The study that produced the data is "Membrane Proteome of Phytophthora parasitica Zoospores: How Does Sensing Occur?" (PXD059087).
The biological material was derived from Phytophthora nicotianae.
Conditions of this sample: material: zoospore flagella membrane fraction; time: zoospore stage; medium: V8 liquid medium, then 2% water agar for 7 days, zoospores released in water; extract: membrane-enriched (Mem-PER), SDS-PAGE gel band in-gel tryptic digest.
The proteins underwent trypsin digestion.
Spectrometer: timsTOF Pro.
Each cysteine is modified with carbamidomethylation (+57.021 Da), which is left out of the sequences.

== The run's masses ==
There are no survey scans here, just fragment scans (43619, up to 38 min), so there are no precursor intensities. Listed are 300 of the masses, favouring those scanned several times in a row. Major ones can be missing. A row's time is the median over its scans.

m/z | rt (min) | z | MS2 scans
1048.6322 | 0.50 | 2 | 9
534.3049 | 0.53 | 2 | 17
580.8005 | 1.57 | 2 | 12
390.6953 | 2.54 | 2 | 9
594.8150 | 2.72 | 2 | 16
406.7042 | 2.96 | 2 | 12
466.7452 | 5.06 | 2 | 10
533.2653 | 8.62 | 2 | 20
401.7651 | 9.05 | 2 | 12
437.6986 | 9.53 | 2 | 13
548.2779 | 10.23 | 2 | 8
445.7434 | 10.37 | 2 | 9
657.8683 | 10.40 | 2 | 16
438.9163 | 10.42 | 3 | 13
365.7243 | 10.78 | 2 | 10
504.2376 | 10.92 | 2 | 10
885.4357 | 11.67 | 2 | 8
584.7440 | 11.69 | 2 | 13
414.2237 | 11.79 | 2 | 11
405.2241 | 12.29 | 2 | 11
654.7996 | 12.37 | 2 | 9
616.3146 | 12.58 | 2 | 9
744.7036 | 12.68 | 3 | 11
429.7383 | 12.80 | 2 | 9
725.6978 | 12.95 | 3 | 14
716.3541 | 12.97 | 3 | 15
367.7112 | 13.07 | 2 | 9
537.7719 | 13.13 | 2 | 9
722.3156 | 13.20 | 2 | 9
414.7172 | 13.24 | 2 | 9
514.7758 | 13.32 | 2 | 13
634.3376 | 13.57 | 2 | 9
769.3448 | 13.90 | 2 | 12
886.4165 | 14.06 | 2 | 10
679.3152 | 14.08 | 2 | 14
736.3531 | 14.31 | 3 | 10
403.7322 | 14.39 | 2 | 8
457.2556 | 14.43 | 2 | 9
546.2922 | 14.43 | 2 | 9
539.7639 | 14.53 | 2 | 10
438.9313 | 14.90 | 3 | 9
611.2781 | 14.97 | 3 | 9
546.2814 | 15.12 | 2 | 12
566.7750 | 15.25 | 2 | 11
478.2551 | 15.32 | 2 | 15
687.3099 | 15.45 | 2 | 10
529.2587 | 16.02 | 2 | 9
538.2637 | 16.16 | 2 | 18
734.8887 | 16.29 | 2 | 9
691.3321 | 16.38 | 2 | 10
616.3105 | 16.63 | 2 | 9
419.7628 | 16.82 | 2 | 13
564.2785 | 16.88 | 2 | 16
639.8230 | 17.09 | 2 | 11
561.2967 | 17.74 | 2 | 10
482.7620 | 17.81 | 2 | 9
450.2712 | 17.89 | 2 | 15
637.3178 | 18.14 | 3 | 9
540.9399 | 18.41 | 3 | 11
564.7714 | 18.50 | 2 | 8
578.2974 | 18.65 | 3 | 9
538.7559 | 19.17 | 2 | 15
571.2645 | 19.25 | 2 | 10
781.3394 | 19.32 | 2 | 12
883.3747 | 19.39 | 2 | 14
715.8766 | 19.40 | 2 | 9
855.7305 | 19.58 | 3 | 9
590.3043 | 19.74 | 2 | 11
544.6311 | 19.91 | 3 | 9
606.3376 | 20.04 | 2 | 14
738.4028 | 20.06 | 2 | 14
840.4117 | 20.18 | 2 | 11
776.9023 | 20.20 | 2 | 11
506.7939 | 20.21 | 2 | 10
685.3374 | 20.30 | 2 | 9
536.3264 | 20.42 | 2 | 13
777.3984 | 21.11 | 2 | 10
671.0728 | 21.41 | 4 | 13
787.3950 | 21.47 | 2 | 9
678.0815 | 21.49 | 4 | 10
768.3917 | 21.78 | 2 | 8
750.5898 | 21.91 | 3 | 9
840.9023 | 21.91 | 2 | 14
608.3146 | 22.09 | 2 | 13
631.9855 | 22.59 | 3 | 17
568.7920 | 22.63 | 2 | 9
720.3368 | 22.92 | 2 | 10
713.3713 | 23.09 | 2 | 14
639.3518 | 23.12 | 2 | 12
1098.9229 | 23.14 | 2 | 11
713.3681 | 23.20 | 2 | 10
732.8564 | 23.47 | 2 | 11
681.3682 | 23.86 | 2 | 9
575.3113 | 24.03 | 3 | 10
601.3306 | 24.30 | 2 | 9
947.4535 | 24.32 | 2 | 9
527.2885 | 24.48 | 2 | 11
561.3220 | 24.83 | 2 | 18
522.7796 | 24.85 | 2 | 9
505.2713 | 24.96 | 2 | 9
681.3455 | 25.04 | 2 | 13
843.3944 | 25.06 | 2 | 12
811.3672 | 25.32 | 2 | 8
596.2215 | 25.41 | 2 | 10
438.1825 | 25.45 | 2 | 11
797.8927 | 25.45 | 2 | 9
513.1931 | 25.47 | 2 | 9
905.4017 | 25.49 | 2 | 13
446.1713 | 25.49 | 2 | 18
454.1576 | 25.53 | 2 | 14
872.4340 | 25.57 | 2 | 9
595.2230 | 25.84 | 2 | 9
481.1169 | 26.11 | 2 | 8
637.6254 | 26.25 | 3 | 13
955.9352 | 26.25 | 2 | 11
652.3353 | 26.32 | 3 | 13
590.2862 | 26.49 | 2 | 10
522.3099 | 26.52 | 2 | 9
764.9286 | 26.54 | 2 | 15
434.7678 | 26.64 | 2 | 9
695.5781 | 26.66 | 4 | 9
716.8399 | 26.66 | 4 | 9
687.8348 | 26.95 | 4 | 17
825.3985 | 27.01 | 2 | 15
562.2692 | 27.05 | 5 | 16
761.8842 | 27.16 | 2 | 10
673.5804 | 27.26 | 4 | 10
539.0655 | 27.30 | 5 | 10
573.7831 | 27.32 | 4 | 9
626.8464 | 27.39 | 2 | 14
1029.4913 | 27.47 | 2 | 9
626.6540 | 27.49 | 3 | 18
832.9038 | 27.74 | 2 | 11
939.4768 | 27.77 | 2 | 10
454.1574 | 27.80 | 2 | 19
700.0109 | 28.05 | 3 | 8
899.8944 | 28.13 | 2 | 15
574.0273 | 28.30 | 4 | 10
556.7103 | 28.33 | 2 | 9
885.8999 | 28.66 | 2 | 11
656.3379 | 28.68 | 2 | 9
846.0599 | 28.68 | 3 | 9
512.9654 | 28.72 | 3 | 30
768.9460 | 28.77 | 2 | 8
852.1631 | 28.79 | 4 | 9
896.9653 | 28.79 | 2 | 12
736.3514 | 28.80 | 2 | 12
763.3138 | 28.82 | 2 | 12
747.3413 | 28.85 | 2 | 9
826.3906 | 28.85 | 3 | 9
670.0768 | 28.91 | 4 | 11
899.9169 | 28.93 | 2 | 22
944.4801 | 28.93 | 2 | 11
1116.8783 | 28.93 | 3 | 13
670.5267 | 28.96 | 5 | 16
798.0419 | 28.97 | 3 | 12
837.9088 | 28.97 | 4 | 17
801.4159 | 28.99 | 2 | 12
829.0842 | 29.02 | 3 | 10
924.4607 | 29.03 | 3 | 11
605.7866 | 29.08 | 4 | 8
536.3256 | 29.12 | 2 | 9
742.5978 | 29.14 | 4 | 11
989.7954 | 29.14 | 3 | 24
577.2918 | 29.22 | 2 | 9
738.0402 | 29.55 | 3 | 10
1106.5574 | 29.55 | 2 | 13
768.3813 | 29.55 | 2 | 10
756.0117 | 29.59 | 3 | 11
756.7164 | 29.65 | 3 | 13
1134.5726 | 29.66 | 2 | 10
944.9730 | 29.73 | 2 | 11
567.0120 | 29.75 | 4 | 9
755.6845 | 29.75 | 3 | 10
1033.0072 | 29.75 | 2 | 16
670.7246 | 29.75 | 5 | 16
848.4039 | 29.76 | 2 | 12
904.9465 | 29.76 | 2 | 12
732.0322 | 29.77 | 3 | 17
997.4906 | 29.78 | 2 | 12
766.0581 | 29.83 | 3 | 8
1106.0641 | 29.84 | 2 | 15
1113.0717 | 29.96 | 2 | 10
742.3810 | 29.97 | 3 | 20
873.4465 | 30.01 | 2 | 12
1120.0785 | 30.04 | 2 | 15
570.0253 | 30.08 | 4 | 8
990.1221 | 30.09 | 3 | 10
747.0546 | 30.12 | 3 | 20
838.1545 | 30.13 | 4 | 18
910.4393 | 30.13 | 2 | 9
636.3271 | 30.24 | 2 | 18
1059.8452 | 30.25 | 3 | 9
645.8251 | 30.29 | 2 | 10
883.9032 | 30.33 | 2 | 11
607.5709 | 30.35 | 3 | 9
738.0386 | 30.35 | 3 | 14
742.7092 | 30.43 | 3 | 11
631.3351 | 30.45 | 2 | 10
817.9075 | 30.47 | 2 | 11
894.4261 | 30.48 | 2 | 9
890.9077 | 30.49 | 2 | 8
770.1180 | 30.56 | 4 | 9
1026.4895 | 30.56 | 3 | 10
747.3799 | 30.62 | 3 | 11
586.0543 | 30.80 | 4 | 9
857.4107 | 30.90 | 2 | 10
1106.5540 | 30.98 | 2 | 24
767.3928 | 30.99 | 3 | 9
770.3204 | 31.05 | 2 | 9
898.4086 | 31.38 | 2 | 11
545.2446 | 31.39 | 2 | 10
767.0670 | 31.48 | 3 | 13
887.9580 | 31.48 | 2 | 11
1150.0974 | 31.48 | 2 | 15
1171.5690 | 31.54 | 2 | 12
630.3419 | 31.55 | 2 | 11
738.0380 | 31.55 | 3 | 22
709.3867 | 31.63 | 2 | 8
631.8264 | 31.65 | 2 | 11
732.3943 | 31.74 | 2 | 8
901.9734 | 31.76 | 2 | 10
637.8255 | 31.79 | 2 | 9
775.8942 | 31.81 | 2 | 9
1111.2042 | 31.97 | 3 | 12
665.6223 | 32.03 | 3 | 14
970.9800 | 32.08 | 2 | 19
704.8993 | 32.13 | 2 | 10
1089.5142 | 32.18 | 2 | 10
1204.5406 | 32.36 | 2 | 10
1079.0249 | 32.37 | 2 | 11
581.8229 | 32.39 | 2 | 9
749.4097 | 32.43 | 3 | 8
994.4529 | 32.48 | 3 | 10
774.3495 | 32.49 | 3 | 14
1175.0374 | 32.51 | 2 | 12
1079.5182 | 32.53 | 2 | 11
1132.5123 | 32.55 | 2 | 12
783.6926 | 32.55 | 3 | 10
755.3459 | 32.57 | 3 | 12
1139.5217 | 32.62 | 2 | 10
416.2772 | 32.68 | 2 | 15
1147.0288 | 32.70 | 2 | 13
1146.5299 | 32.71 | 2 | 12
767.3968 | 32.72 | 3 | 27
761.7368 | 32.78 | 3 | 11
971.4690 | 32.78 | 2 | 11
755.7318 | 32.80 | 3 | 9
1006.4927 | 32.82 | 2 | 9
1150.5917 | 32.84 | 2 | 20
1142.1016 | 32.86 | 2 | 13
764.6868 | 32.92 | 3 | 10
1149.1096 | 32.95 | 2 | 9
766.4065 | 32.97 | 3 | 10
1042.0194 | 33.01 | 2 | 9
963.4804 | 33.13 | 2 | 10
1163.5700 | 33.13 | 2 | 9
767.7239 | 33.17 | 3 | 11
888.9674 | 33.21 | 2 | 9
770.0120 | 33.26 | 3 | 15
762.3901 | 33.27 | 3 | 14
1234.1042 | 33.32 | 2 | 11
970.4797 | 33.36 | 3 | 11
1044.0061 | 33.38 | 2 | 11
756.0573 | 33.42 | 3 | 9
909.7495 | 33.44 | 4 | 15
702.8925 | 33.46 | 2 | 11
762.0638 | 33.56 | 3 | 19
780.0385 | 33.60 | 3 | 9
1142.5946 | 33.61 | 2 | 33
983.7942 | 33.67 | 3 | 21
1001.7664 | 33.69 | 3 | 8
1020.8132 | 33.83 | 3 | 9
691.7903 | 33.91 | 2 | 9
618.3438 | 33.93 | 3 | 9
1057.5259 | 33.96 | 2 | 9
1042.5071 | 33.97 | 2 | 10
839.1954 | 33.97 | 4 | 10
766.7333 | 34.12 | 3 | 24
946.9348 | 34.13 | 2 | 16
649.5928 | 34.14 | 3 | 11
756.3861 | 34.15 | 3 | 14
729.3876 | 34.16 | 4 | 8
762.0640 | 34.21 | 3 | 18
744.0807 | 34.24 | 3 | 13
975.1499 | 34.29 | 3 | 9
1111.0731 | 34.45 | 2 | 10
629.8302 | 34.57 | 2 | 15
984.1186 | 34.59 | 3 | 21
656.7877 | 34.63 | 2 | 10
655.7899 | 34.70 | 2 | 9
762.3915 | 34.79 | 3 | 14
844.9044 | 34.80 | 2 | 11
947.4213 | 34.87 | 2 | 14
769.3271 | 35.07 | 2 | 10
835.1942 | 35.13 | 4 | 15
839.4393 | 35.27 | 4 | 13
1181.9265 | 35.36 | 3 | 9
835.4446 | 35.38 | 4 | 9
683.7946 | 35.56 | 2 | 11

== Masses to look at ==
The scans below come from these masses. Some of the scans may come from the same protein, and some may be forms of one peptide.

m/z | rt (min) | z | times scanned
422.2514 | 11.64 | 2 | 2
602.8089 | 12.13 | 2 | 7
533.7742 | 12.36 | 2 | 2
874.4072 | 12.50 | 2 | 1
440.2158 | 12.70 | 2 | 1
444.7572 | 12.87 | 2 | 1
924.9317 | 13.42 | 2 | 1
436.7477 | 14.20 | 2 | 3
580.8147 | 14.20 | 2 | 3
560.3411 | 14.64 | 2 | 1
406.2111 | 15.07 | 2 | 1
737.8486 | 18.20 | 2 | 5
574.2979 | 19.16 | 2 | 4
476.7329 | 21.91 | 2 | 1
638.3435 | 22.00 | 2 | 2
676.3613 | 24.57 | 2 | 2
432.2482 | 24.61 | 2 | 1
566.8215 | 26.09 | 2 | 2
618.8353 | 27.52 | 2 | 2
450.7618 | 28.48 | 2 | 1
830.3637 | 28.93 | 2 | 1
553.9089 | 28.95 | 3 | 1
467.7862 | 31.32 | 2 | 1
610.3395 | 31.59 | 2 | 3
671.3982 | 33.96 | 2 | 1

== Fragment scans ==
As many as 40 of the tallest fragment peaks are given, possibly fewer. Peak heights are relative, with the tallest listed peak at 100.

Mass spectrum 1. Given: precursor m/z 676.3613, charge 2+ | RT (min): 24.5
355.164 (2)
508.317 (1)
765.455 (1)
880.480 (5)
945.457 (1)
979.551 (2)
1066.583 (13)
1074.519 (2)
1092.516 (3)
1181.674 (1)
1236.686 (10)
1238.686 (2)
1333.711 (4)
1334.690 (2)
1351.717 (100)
Sequences that fit: {"DGISVDKETFLK": "high"}
Explained peaks: 508.32 y4, 765.46 y6 +KE, 880.48 y7 +D, 979.55 y8 +V, 1066.58 y9 +S, 1236.69 y11 +GI, 945.46 b9, 1092.52 b10 +F, 355.16 b4-H2O, 1074.52 b10-H2O, 1351.72 precursor

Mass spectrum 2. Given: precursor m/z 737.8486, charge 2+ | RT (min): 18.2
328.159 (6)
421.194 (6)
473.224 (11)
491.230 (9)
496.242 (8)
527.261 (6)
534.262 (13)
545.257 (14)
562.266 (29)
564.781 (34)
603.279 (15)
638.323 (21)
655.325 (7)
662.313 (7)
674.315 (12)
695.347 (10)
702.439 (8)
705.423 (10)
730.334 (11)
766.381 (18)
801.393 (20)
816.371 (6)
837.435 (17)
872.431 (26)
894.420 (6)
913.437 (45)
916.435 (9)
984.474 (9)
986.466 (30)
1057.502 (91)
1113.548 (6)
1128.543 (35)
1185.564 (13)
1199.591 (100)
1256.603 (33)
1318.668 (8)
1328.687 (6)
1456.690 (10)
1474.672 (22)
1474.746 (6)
Sequences that fit: {"FGSAGAAPAAAGGAAAGAE": "high"}
Explained peaks: 603.28 y8, 674.32 y9 +A, 816.37 y11 +AA, 913.44 y12 +P, 984.47 y13 +A, 491.23 b6, 562.27 b7 +A, 801.39 b10 +PAA, 872.43 b11 +A, 986.47 b13 +GG, 1057.50 b14 +A, 1128.54 b15 +A, 1199.59 b16 +A, 1256.60 b17 +G

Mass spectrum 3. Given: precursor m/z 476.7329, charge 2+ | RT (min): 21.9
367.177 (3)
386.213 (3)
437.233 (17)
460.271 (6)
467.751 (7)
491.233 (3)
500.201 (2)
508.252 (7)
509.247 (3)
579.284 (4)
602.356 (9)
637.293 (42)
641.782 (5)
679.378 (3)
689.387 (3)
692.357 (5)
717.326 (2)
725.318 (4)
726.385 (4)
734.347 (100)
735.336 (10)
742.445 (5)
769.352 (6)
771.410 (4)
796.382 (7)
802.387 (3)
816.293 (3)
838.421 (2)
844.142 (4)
Sequences that fit: {"AFPEADFR": "fairly high"}
Explained peaks: 508.25 y4, 637.29 y5 +E, 734.35 y6 +P, 491.23 y4-NH3, 717.33 y6-NH3

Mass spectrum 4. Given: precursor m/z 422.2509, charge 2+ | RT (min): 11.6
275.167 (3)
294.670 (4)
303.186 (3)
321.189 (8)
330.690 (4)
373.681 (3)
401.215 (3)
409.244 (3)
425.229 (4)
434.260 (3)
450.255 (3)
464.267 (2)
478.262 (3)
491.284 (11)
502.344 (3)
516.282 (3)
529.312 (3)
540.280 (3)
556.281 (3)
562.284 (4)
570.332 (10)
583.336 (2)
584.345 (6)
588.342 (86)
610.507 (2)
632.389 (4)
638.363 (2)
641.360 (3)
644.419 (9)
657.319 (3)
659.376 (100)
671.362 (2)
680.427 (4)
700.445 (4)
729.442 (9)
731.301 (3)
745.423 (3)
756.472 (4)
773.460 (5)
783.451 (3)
Sequences that fit: {"AIAPGLSSK": "medium"}
Explained peaks: 434.26 y4, 491.28 y5 +G, 588.34 y6 +P, 294.67 y6^2, 659.38 y7 +A, 570.33 y6-H2O, 641.36 y7-H2O, 321.19 y7-H2O^2

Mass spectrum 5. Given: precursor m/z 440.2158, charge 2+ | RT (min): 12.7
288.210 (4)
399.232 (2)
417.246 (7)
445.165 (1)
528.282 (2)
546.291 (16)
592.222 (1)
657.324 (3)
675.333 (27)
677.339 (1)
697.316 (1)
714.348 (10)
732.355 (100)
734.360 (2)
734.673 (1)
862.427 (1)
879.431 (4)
Sequences that fit: {"FGEEEIR": "high"}
Explained peaks: 417.25 y3 +EIR, 546.29 y4 +E, 675.33 y5 +E, 732.36 y6 +G, 592.22 b5, 399.23 y3-H2O, 528.28 y4-H2O, 657.32 y5-H2O, 714.35 y6-H2O

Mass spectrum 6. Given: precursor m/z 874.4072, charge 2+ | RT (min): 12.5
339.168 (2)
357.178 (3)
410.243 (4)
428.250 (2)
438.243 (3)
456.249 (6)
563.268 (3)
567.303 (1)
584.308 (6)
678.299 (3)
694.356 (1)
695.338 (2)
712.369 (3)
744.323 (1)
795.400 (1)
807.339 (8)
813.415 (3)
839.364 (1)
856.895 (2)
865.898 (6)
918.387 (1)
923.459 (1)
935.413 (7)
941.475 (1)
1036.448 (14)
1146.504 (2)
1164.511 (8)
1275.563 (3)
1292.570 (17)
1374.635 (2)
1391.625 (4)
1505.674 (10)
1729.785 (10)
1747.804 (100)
Sequences that fit: {"ELNVQQTQEDTDEAK": "high"}
Explained peaks: 563.27 y5, 678.30 y6 +D, 807.34 y7 +E, 1036.45 y9 +TQ, 1164.51 y10 +Q, 1292.57 y11 +Q, 1391.63 y12 +V, 1505.67 y13 +N, 357.18 b3 +ELN, 456.25 b4 +V, 584.31 b5 +Q, 712.37 b6 +Q, 813.42 b7 +T, 941.48 b8 +Q, 1146.50 y10-H2O, 339.17 b3-H2O, 438.24 b4-H2O, 694.36 b6-H2O, 695.34 b6-NH3, 795.40 b7-H2O, 923.46 b8-H2O, 428.25 a4, 865.90 precursor-NH3^2, 1747.80 precursor

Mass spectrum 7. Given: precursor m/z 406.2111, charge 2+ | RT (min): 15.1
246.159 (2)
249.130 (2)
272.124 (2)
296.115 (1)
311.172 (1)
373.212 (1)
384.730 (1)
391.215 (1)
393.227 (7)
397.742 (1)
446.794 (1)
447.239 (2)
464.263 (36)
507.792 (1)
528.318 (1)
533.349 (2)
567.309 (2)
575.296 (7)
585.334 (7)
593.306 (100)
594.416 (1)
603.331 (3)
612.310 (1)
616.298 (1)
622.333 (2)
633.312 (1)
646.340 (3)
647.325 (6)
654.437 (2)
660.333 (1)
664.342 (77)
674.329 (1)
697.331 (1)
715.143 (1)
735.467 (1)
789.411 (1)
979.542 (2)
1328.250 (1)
Sequences that fit: {"FAEAFAR": "high"}
Explained peaks: 246.16 y2 +AR, 393.23 y3 +F, 464.26 y4 +A, 593.31 y5 +E, 664.34 y6 +A, 447.24 y4-NH3, 575.30 y5-H2O, 646.34 y6-H2O, 647.33 y6-NH3, 272.12 int. AEA

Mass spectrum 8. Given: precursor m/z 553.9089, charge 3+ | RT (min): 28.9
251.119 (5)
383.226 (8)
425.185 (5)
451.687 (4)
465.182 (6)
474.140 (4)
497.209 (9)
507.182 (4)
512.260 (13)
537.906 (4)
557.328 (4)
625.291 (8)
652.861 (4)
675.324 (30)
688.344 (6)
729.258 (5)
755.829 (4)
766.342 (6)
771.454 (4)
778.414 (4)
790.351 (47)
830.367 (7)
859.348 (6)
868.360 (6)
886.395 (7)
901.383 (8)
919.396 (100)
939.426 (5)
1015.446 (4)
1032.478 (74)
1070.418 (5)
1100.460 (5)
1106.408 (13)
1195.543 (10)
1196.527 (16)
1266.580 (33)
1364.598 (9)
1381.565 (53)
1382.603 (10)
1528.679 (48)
Sequences that fit: {"MFDAYLEDYEHAR": "high"}
Explained peaks: 512.26 y4, 675.32 y5 +Y, 790.35 y6 +D, 919.40 y7 +E, 1032.48 y8 +L, 1195.54 y9 +Y, 1266.58 y10 +A, 1528.68 y12 +FD, 465.18 b4, 901.38 y7-H2O, 451.69 y7-NH3^2, 1015.45 y8-NH3, 251.12 a2, 830.37 precursor^2, 497.21 int. FDAY

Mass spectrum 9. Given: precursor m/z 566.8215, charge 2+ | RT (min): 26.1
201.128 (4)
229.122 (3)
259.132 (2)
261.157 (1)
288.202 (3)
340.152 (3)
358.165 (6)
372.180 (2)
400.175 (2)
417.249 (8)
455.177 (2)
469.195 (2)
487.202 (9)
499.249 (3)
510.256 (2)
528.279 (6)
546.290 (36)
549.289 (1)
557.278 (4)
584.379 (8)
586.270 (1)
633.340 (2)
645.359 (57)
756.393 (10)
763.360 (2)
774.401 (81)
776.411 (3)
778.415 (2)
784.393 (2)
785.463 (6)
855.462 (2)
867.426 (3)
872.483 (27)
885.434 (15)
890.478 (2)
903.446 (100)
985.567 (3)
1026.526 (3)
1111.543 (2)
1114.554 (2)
Sequences that fit: {"FLSSNPLLNK": "fairly high"}
Explained peaks: 584.38 y5, 785.46 y7 +SN, 985.57 y9 +LS, 261.16 b2 +FL, 872.48 b8, 855.46 b8-NH3
Likely interfering peptide: DLEEVEELR, charge 2, m/z 566.28; its peaks: 288.20 y2, 487.20 b4, 546.29 y4, 586.27 b5, 645.36 y5, 774.40 y6, 903.45 y7

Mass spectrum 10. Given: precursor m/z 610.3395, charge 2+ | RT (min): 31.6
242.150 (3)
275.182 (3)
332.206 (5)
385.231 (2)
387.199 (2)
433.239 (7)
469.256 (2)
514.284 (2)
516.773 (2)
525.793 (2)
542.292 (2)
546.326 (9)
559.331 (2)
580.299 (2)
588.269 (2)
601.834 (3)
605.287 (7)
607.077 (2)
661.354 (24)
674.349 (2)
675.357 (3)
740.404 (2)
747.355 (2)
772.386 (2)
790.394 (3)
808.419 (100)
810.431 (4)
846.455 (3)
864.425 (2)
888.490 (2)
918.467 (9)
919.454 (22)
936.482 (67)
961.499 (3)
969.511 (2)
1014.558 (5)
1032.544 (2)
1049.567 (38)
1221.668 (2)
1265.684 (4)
Sequences that fit: {"GIIQFDITGAGK": "high"}
Explained peaks: 433.24 y5, 546.33 y6 +I, 661.35 y7 +D, 808.42 y8 +F, 936.48 y9 +Q, 1049.57 y10 +I, 559.33 b5, 674.35 b6 +D, 888.49 b8 +IT, 790.39 y8-H2O, 918.47 y9-H2O, 919.45 y9-NH3, 1032.54 y10-NH3, 516.77 y10-NH3^2, 542.29 b5-NH3, 601.83 precursor-NH3^2, 242.15 int. IQ

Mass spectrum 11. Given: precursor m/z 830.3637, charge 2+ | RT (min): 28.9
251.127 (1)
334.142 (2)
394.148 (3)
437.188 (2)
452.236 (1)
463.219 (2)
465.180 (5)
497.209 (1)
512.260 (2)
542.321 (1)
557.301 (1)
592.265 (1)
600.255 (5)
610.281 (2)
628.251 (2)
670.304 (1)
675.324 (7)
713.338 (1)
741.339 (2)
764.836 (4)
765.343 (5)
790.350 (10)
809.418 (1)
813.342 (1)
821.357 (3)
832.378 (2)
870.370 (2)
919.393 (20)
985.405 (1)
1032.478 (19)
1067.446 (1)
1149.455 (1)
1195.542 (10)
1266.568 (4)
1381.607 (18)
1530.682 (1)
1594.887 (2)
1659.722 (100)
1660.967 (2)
The same neutral mass as scan 8, at another charge and at about the same time. Recurring here: that scan's b4, y4, y5, y6, y7, y8, y9 and y10.
Sequences that fit: {"MFDAYLEDYEHAR": "high"}
Explained peaks: 512.26 y4, 675.32 y5 +Y, 790.35 y6 +D, 919.39 y7 +E, 1032.48 y8 +L, 1195.54 y9 +Y, 1266.57 y10 +A, 1381.61 y11 +D, 764.84 y12^2 +F, 394.15 b3 +MFD, 465.18 b4 +A, 628.25 b5 +Y, 741.34 b6 +L, 870.37 b7 +E, 985.41 b8 +D, 437.19 a4, 600.26 a5, 713.34 a6, 821.36 precursor-H2O^2, 1659.72 precursor, 334.14 int. FDA, 463.22 int. DAYL, 765.34 y12^2 iso1

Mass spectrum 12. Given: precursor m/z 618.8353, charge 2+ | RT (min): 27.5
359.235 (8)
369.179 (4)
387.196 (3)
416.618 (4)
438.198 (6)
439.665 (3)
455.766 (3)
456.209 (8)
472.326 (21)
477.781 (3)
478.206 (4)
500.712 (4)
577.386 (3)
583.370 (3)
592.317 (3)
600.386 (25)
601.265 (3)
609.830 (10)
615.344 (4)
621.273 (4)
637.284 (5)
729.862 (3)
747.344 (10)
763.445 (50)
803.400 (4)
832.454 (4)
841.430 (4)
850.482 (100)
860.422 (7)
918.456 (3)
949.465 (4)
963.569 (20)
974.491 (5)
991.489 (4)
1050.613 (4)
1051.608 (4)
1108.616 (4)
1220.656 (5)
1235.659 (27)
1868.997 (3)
Sequences that fit: {"EGSLSYQLLAR": "high"}
Explained peaks: 359.24 y3 +LAR, 472.33 y4 +L, 600.39 y5 +Q, 763.45 y6 +Y, 850.48 y7 +S, 963.57 y8 +L, 1050.61 y9 +S, 637.28 b6, 369.18 b4-H2O, 456.21 b5-H2O, 747.34 b7-H2O, 860.42 b8-H2O, 974.49 b9-NH3, 609.83 precursor-H2O^2, 1051.61 y9 iso1

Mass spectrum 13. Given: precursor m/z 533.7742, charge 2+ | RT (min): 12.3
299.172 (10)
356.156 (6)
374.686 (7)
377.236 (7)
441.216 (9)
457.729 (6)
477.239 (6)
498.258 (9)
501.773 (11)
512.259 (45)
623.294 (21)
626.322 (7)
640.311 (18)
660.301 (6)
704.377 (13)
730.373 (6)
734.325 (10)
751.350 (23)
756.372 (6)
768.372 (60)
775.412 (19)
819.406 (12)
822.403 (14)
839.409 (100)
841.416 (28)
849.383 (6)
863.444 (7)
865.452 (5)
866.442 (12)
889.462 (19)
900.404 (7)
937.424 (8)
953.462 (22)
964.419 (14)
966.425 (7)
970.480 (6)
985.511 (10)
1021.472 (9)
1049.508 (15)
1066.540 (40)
Sequences that fit: {"LNAQQAFM(+15.99)K": "high"}
Explained peaks: 441.22 y3 +FM(+15.99)K, 512.26 y4 +A, 640.31 y5 +Q, 768.37 y6 +Q, 839.41 y7 +A, 953.46 y8 +N, 299.17 b3 +LNA, 626.32 b6 +QQA, 623.29 y5-NH3, 704.38 y6-CH4SO, 751.35 y6-NH3, 775.41 y7-CH4SO, 756.37 b7-NH3, 501.77 precursor-CH4SO^2, 1066.54 precursor

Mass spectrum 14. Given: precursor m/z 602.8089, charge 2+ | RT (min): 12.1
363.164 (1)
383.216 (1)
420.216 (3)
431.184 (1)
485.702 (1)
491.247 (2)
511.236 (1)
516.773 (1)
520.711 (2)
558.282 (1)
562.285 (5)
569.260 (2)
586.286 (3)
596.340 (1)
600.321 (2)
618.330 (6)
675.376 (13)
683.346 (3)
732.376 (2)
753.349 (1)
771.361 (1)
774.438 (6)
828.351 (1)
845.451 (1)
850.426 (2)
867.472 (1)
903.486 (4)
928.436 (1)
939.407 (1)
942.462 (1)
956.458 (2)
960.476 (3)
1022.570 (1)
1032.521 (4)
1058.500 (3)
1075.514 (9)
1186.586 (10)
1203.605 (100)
Sequences that fit: {"TAEEVIAAGSEK": "high"}
Explained peaks: 420.22 y4, 491.25 y5 +A, 562.29 y6 +A, 675.38 y7 +I, 774.44 y8 +V, 903.49 y9 +E, 1032.52 y10 +E, 516.77 y10^2, 431.18 b4, 1058.50 b11
Likely interfering peptide: KDDLNPSWTK, charge 2, m/z 602.30; its peaks: 586.29 b5, 618.33 y5, 732.38 y6, 845.45 y7, 956.46 b8, 1075.51 y9

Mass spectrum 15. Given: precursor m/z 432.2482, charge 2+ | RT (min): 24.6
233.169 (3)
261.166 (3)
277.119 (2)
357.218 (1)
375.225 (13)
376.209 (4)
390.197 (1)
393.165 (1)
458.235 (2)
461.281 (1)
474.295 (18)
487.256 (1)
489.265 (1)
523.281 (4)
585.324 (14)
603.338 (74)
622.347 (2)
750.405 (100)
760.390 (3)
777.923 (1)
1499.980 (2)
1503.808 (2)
Sequences that fit: {"LFEVIDK": "fairly high"}
Explained peaks: 375.23 y3 +IDK, 474.30 y4 +V, 603.34 y5 +E, 750.41 y6 +F, 390.20 b3 +LFE, 489.27 b4 +V, 357.22 y3-H2O, 585.32 y5-H2O, 233.17 a2, 277.12 int. FE

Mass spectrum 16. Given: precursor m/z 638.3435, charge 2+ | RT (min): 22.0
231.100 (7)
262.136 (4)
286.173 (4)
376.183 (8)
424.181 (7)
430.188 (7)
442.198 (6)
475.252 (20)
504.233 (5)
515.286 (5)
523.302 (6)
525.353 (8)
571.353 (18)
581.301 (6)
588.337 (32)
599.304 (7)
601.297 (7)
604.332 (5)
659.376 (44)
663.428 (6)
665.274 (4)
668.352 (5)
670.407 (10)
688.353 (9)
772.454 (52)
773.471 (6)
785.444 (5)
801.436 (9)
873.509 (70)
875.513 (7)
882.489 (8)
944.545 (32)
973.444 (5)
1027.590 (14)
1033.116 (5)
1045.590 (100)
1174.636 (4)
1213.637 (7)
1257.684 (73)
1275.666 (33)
Sequences that fit: {"TETATLALVDNK": "high"}
Explained peaks: 376.18 y3 +DNK, 475.25 y4 +V, 588.34 y5 +L, 659.38 y6 +A, 772.45 y7 +L, 873.51 y8 +T, 944.55 y9 +A, 1045.59 y10 +T, 523.30 y10^2, 1174.64 y11 +E, 231.10 b2 +TE, 504.23 b5 +TAT, 688.35 b7 +LA, 801.44 b8 +L, 1027.59 y10-H2O, 599.30 b6-H2O, 882.49 b9-H2O

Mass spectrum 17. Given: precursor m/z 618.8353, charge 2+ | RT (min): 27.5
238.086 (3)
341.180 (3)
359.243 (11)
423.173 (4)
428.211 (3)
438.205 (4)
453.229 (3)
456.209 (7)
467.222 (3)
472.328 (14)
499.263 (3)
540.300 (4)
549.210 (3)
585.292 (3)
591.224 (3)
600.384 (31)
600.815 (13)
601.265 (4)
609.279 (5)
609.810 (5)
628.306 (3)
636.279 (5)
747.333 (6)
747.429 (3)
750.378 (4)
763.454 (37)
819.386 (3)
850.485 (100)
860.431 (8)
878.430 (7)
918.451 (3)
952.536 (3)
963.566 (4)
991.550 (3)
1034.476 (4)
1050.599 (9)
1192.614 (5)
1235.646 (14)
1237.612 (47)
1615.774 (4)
The same precursor as scan 12 and at about the same time. The peaks in common include scan 12's y3, y4, y5, y6, y7, y8 and y9.
Sequences that fit: {"EGSLSYQLLAR": "high"}
Explained peaks: 359.24 y3 +LAR, 472.33 y4 +L, 600.38 y5 +Q, 763.45 y6 +Y, 850.49 y7 +S, 963.57 y8 +L, 1050.60 y9 +S, 878.43 b8, 456.21 b5-H2O, 747.33 b7-H2O, 860.43 b8-H2O

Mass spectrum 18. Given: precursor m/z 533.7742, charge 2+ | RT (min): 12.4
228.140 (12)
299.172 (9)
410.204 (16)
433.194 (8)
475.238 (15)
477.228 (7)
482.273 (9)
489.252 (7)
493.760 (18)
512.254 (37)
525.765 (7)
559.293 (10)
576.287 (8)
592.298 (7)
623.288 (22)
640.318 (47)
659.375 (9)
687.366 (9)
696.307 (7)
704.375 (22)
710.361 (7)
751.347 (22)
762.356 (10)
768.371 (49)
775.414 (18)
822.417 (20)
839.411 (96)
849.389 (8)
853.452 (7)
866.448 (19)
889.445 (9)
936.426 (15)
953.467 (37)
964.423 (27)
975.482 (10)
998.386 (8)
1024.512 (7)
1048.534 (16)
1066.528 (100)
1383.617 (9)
Same precursor as scan 13 and at about the same time. Recurring here: that scan's b3, y4, y5, y6 and y7.
Sequences that fit: {"LNAQQAFM(+15.99)K": "high"}
Explained peaks: 512.25 y4, 640.32 y5 +Q, 768.37 y6 +Q, 839.41 y7 +A, 477.23 y8^2 +N, 299.17 b3 +LNA, 623.29 y5-NH3, 704.38 y6-CH4SO, 751.35 y6-NH3, 775.41 y7-CH4SO, 936.43 y8-NH3, 410.20 b4-NH3

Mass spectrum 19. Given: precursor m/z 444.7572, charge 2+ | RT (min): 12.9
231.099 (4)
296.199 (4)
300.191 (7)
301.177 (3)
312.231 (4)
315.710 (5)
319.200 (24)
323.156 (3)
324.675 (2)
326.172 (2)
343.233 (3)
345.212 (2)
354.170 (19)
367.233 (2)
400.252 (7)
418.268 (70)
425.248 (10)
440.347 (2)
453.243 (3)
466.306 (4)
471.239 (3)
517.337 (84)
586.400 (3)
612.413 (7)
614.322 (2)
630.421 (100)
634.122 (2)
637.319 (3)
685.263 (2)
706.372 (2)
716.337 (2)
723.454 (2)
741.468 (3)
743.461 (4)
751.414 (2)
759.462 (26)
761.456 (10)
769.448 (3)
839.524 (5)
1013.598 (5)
Sequences that fit: {"EELVVTAK": "high"}
Explained peaks: 319.20 y3 +TAK, 418.27 y4 +V, 517.34 y5 +V, 630.42 y6 +L, 315.71 y6^2, 759.46 y7 +E, 471.24 b4, 400.25 y4-H2O, 612.41 y6-H2O, 354.17 b3-H2O, 453.24 b4-H2O, 231.10 a2, 300.19 int. VVT, 312.23 int. LVV

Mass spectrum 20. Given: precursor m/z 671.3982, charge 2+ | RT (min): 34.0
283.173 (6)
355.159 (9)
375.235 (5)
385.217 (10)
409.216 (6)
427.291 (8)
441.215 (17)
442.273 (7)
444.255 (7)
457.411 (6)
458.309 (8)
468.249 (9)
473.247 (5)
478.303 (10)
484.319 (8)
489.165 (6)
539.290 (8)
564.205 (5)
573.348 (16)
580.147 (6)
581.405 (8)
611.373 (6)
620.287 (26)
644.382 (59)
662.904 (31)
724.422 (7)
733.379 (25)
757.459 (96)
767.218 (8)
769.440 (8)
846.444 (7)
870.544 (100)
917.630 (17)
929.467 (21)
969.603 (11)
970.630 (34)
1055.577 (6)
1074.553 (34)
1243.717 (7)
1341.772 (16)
Sequences that fit: {"VGDTVLLADGLIR": "high"}
Explained peaks: 458.31 y4, 644.38 y6 +AD, 757.46 y7 +L, 870.54 y8 +L, 969.60 y9 +V, 769.44 b8, 355.16 b4-H2O, 1341.77 precursor, 427.29 int. TVLL

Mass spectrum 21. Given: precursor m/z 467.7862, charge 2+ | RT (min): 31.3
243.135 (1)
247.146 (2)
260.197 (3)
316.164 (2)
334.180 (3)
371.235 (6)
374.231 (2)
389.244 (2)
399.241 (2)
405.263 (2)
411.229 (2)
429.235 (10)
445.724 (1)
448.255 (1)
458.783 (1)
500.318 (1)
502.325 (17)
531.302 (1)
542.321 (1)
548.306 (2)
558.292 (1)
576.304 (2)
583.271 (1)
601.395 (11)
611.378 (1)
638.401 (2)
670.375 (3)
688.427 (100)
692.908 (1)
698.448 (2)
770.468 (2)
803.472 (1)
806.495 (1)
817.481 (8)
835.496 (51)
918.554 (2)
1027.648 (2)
Sequences that fit: {"VFSVLELK": "high"}
Explained peaks: 260.20 y2 +LK, 389.24 y3 +E, 502.33 y4 +L, 601.40 y5 +V, 688.43 y6 +S, 835.50 y7 +F, 247.15 b2 +VF, 334.18 b3 +S, 371.24 y3-H2O, 817.48 y7-H2O, 316.16 b3-H2O, 458.78 precursor-H2O^2, 243.14 int. LE, 429.24 int. SVLE

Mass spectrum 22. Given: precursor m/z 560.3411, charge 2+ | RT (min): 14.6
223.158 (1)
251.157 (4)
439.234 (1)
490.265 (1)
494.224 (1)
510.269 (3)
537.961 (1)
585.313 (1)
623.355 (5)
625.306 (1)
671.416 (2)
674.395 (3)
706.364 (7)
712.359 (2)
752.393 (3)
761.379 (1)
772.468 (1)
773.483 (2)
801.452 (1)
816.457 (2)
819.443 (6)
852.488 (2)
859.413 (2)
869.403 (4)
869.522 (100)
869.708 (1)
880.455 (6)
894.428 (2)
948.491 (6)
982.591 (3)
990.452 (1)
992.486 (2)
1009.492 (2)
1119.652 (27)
Sequences that fit: {"HIPTVIVQGR": "fairly high"}
Explained peaks: 671.42 y6, 772.47 y7 +T, 869.52 y8 +P, 982.59 y9 +I, 852.49 y8-NH3, 223.16 a2

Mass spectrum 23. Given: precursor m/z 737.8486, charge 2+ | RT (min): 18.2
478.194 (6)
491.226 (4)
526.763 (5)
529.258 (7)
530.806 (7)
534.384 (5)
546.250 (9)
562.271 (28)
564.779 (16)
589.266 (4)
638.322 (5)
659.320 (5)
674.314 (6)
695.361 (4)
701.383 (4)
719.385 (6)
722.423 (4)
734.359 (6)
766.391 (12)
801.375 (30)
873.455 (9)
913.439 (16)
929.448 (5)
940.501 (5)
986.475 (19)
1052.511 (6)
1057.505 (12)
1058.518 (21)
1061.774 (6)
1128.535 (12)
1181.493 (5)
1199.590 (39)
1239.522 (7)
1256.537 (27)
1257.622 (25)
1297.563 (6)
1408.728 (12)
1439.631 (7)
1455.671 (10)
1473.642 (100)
Same precursor as scan 2 and at about the same time. The peaks in common include scan 2's b7, b10, b13, b14, b15, b16, y9 and y12.
Sequences that fit: {"FGSAGAAPAAAGGAAAGAE": "high"}
Explained peaks: 546.25 y7, 674.31 y9 +AG, 913.44 y12 +PAA, 491.23 b6, 562.27 b7 +A, 659.32 b8 +P, 801.38 b10 +AA, 929.45 b12 +AG, 986.48 b13 +G, 1057.51 b14 +A, 1128.54 b15 +A, 1199.59 b16 +A

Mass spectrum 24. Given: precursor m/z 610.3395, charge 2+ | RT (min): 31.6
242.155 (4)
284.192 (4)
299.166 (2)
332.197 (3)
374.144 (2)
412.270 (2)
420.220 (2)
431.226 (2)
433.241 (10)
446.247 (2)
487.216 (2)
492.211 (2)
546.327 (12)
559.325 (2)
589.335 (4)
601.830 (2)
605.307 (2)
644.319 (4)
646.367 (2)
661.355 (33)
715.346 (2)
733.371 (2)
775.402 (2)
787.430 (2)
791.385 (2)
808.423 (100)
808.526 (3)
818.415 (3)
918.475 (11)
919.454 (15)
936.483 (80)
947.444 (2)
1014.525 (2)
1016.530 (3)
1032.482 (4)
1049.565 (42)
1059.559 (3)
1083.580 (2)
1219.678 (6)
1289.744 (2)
Same precursor as scan 10 and at about the same time. Shared peaks include that scan's b5, y5, y6, y7, y8, y9 and y10.
Sequences that fit: {"GIIQFDITGAGK": "high"}
Explained peaks: 332.20 y4, 433.24 y5 +T, 546.33 y6 +I, 661.36 y7 +D, 808.42 y8 +F, 936.48 y9 +Q, 1049.57 y10 +I, 284.19 b3 +GII, 559.33 b5 +QF, 787.43 b7 +DI, 1016.53 b10 +TGA, 644.32 y7-NH3, 791.39 y8-NH3, 918.48 y9-H2O, 919.45 y9-NH3, 601.83 precursor-NH3^2, 1219.68 precursor

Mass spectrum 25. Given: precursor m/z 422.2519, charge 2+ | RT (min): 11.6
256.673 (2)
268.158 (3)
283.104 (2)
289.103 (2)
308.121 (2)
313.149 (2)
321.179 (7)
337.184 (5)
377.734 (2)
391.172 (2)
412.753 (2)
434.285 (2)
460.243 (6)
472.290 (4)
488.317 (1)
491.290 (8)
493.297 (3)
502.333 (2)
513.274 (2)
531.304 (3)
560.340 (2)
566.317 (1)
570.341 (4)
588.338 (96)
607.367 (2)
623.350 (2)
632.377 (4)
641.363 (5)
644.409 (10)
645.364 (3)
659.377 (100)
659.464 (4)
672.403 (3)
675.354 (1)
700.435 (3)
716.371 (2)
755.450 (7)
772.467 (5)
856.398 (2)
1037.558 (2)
Sequences that fit: {"AIAPGLSSK": "fairly high"}
Explained peaks: 321.18 y3 +SSK, 491.29 y5 +GL, 588.34 y6 +P, 659.38 y7 +A, 772.47 y8 +I, 641.36 y7-H2O, 377.73 y8-H2O^2

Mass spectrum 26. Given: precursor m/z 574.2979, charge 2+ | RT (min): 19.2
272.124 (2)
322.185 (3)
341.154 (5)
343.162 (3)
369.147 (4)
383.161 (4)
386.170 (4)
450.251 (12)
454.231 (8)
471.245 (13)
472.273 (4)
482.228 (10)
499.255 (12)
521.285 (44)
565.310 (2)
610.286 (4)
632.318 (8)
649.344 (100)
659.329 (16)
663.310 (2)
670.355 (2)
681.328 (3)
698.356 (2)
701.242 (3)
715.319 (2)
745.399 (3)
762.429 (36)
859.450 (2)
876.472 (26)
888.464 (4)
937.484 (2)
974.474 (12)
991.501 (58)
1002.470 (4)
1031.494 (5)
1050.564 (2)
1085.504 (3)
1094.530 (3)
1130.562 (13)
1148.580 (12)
Sequences that fit: {"GVDNIQAQFR": "high"}
Explained peaks: 322.19 y2 +FR, 450.25 y3 +Q, 521.29 y4 +A, 649.34 y5 +Q, 762.43 y6 +I, 876.47 y7 +N, 991.50 y8 +D, 272.12 b3 +GVD, 386.17 b4 +N, 499.26 b5 +I, 698.36 b7 +QA, 632.32 y5-NH3, 745.40 y6-NH3, 859.45 y7-NH3, 974.47 y8-NH3, 369.15 b4-NH3, 482.23 b5-NH3, 610.29 b6-NH3, 681.33 b7-NH3, 670.36 a7, 343.16 int. DNI

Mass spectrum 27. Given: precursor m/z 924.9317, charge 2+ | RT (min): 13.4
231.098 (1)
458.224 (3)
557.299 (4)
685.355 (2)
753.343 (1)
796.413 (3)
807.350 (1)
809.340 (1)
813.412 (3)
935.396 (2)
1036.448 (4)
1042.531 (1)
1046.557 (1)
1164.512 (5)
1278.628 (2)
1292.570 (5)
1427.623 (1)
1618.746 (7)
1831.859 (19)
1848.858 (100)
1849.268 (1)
Relative to scan 6, this peptide measures about 101.05 Da heavier. Recurring here: scan 6's y7, y9, y10 and y11. Shifted by that mass: scan 6's b3 to 458.22 (b4 here), b4 to 557.30 (b5 here), b5 to 685.36 (b6 here), b6 to 813.41 (b7 here), b8 to 1042.53 (b9 here).
Sequences that fit: {"TELNVQQTQEDTDEAK": "high"}
Explained peaks: 807.35 y7, 935.40 y8 +Q, 1036.45 y9 +T, 1164.51 y10 +Q, 1292.57 y11 +Q, 753.34 y13^2 +NV, 1618.75 y14 +L, 231.10 b2 +TE, 458.22 b4 +LN, 557.30 b5 +V, 685.36 b6 +Q, 813.41 b7 +Q, 1042.53 b9 +TQ, 1848.86 precursor

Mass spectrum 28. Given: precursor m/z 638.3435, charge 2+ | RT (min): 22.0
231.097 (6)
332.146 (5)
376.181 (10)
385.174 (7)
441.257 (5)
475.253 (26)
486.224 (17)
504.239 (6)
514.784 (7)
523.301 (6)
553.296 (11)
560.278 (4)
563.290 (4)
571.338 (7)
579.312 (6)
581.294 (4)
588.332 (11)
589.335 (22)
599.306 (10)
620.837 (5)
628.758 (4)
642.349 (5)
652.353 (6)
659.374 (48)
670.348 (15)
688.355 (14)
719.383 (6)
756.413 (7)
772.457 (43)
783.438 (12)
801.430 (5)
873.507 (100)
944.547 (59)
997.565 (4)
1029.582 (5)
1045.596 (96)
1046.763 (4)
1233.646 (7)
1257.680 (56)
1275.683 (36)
The same precursor as scan 16 and at about the same time. Shared peaks include scan 16's y4, y5, y6, y7, y8, y9, y10 and y10^2.
Sequences that fit: {"TETATLALVDNK": "high"}
Explained peaks: 376.18 y3 +DNK, 475.25 y4 +V, 588.33 y5 +L, 659.37 y6 +A, 772.46 y7 +L, 873.51 y8 +T, 944.55 y9 +A, 1045.60 y10 +T, 523.30 y10^2, 231.10 b2 +TE, 332.15 b3 +T, 504.24 b5 +AT, 688.36 b7 +LA, 801.43 b8 +L, 642.35 y6-NH3, 514.78 y10-NH3^2, 579.31 y11-NH3^2, 385.17 b4-H2O, 486.22 b5-H2O, 599.31 b6-H2O, 670.35 b7-H2O, 783.44 b8-H2O, 1275.68 precursor

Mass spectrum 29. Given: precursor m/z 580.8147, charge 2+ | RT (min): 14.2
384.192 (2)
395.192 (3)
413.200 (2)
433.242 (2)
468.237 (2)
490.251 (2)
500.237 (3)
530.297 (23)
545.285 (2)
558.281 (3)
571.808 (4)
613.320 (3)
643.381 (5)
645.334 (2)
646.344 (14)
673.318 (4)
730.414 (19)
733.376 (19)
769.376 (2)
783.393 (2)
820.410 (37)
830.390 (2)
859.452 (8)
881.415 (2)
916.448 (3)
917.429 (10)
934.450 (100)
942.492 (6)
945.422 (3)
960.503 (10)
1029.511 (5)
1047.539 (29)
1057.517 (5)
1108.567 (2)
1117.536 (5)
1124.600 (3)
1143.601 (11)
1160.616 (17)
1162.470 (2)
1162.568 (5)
Sequences that fit: {"ILNSSGVEVDK": "high"}
Explained peaks: 490.25 y4, 646.34 y6 +GV, 733.38 y7 +S, 820.41 y8 +S, 934.45 y9 +N, 1047.54 y10 +L, 916.45 y9-H2O, 917.43 y9-NH3, 783.39 b8-NH3, 571.81 precursor-H2O^2, 1160.62 precursor

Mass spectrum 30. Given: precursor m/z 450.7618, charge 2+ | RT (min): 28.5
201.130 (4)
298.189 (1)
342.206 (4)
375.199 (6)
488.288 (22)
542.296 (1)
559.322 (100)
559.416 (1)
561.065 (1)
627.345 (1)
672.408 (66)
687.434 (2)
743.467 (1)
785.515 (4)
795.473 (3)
Sequences that fit: {"DLIALAER": "high"}
Explained peaks: 375.20 y3 +AER, 488.29 y4 +L, 559.32 y5 +A, 672.41 y6 +I, 342.21 b3 +DLI, 542.30 y5-NH3

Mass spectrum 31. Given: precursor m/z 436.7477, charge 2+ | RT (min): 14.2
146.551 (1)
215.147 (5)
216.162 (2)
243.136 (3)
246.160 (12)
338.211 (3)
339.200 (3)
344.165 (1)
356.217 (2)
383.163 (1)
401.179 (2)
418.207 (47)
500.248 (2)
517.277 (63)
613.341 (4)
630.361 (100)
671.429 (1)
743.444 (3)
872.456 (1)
Sequences that fit: {"EILVGDAR": "high"}
Explained peaks: 246.16 y2 +AR, 418.21 y4 +GD, 517.28 y5 +V, 630.36 y6 +L, 743.44 y7 +I, 243.14 b2 +EI, 356.22 b3 +L, 401.18 y4-NH3, 500.25 y5-NH3, 613.34 y6-NH3, 338.21 b3-H2O

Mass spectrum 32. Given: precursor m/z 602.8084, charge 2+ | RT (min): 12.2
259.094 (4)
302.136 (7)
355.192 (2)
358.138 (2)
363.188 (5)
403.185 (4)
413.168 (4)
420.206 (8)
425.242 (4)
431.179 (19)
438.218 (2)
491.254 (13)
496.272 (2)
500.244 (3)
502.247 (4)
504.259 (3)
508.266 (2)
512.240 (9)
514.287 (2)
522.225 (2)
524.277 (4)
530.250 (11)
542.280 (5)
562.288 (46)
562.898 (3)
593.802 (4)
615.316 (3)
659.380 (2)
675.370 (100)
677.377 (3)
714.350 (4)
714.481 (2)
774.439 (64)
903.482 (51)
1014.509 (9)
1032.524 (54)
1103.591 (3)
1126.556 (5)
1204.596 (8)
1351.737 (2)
The same precursor as scan 14 and at about the same time. Shared peaks include that scan's b4, y4, y6, y7, y8, y9 and y10.
Sequences that fit: {"TAEEVIAAGSEK": "high"}
Explained peaks: 363.19 y3 +SEK, 420.21 y4 +G, 562.29 y6 +AA, 675.37 y7 +I, 774.44 y8 +V, 903.48 y9 +E, 1032.52 y10 +E, 302.14 b3 +TAE, 431.18 b4 +E, 530.25 b5 +V, 403.19 y4-NH3, 1014.51 y10-H2O, 413.17 b4-H2O, 512.24 b5-H2O, 593.80 precursor-H2O^2, 259.09 int. EE

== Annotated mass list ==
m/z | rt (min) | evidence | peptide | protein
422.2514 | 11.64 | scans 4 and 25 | AIAPGLSSK | Propionyl-CoA carboxylase alpha chain, mitochondrial (W2FM59)
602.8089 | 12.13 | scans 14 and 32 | TAEEVIAAGSEK | 60S acidic ribosomal protein P2 (W2LIJ2)
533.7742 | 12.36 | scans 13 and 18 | LNAQQAFM(+15.99)K | SCP2 domain-containing protein (W2MYW2)
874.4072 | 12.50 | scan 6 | ELNVQQTQEDTDEAK | Vesicle transport through interaction with t-SNAREs 1B (W2HDS9)
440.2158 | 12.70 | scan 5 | FGEEEIR | non-specific serine/threonine protein kinase (A0A0W8CLA8)
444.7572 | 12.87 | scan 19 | EELVVTAK | Vesicle transport through interaction with t-SNAREs 1B (W2HDS9)
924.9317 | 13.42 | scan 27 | TELNVQQTQEDTDEAK | Vesicle transport through interaction with t-SNAREs 1B (W2HDS9)
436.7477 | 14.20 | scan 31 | EILVGDAR | Vesicle transport through interaction with t-SNAREs 1B (W2HDS9)
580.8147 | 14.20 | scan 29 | ILNSSGVEVDK | 60S acidic ribosomal protein P2 (W2LIJ2)
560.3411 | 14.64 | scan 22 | HIPTVIVQGR | Proline iminopeptidase (A0A0W8D6D6)
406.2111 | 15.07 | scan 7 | FAEAFAR | Proline iminopeptidase (A0A0W8D6D6)
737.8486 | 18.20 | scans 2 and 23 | FGSAGAAPAAAGGAAAGAE | 60S acidic ribosomal protein P2 (W2LIJ2)
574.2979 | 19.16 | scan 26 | GVDNIQAQFR | Vacuolar protein sorting-associated protein 13B (W2HGC3)
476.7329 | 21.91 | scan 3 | AFPEADFR | Proline iminopeptidase (A0A0W8D6D6)
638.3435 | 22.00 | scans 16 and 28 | TETATLALVDNK | Propionyl-CoA carboxylase alpha chain, mitochondrial (W2FM59)
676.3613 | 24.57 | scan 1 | DGISVDKETFLK | non-specific serine/threonine protein kinase (A0A0W8CLA8)
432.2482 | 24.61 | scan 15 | LFEVIDK | non-specific serine/threonine protein kinase (A0A0W8CLA8)
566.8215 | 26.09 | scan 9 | FLSSNPLLNK | Uncharacterized protein (W2MZG4)
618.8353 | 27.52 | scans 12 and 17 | EGSLSYQLLAR | Uncharacterized protein (W2MZG4)
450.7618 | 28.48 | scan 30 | DLIALAER | Propionyl-CoA carboxylase alpha chain, mitochondrial (W2FM59)
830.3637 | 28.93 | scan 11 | MFDAYLEDYEHAR | Vesicle transport through interaction with t-SNAREs 1B (W2HDS9)
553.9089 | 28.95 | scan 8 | MFDAYLEDYEHAR | Vesicle transport through interaction with t-SNAREs 1B (W2HDS9)
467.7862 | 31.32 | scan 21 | VFSVLELK | Vacuolar protein sorting-associated protein 13B (W2HGC3)
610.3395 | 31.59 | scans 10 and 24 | GIIQFDITGAGK | SCP2 domain-containing protein (W2MYW2)
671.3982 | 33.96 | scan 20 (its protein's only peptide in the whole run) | VGDTVLLADGLIR | Pyruvate kinase (W2IBE9) (rests on one peptide)

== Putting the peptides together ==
- Scans 1, 5 and 15: 3 peptides of non-specific serine/threonine protein kinase (AM587_10014038, A0A0W8CLA8). These scans cover residues 26-32, 46-57 and 69-75 of its 754 residues.
- Scans 2, 14, 23, 29 and 32: 3 peptides of 60S acidic ribosomal protein P2 (AM587_10001221, W2LIJ2). These scans cover residues 26-36, 50-61 and 65-83 of its 113 residues.
- Scans 3, 7 and 22: 3 peptides of Proline iminopeptidase (AM587_10017579, A0A0W8D6D6). These scans cover residues 789-795, 822-831 and 847-854 of its 882 residues.
- Scans 6, 8, 11, 19, 27 and 31: 5 peptides of Vesicle transport through interaction with t-SNAREs 1B (AM587_10009798, W2HDS9). These scans cover residues 1-13, 33-40, 90-97 and 159-174 of its 233 residues.
- Scans 9, 12 and 17: 2 peptides of Uncharacterized protein (L914_13336, W2MZG4). These scans cover residues 829-849 of its 2106 residues.
- Scans 10, 13, 18 and 24: 2 peptides of SCP2 domain-containing protein (L914_13332, W2MYW2). These scans cover residues 164-175 and 213-221 of its 249 residues.
- Scans 16, 25, 28 and 30: 3 peptides of Propionyl-CoA carboxylase alpha chain, mitochondrial (L915_20949, W2FM59). These scans cover residues 586-602 and 640-651 of its 797 residues. Scan 4 may belong here too.
- Scans 21 and 26: 2 peptides of Vacuolar protein sorting-associated protein 13B (AM587_10004746, W2HGC3). These scans cover residues 46-55 and 102-109 of its 184 residues.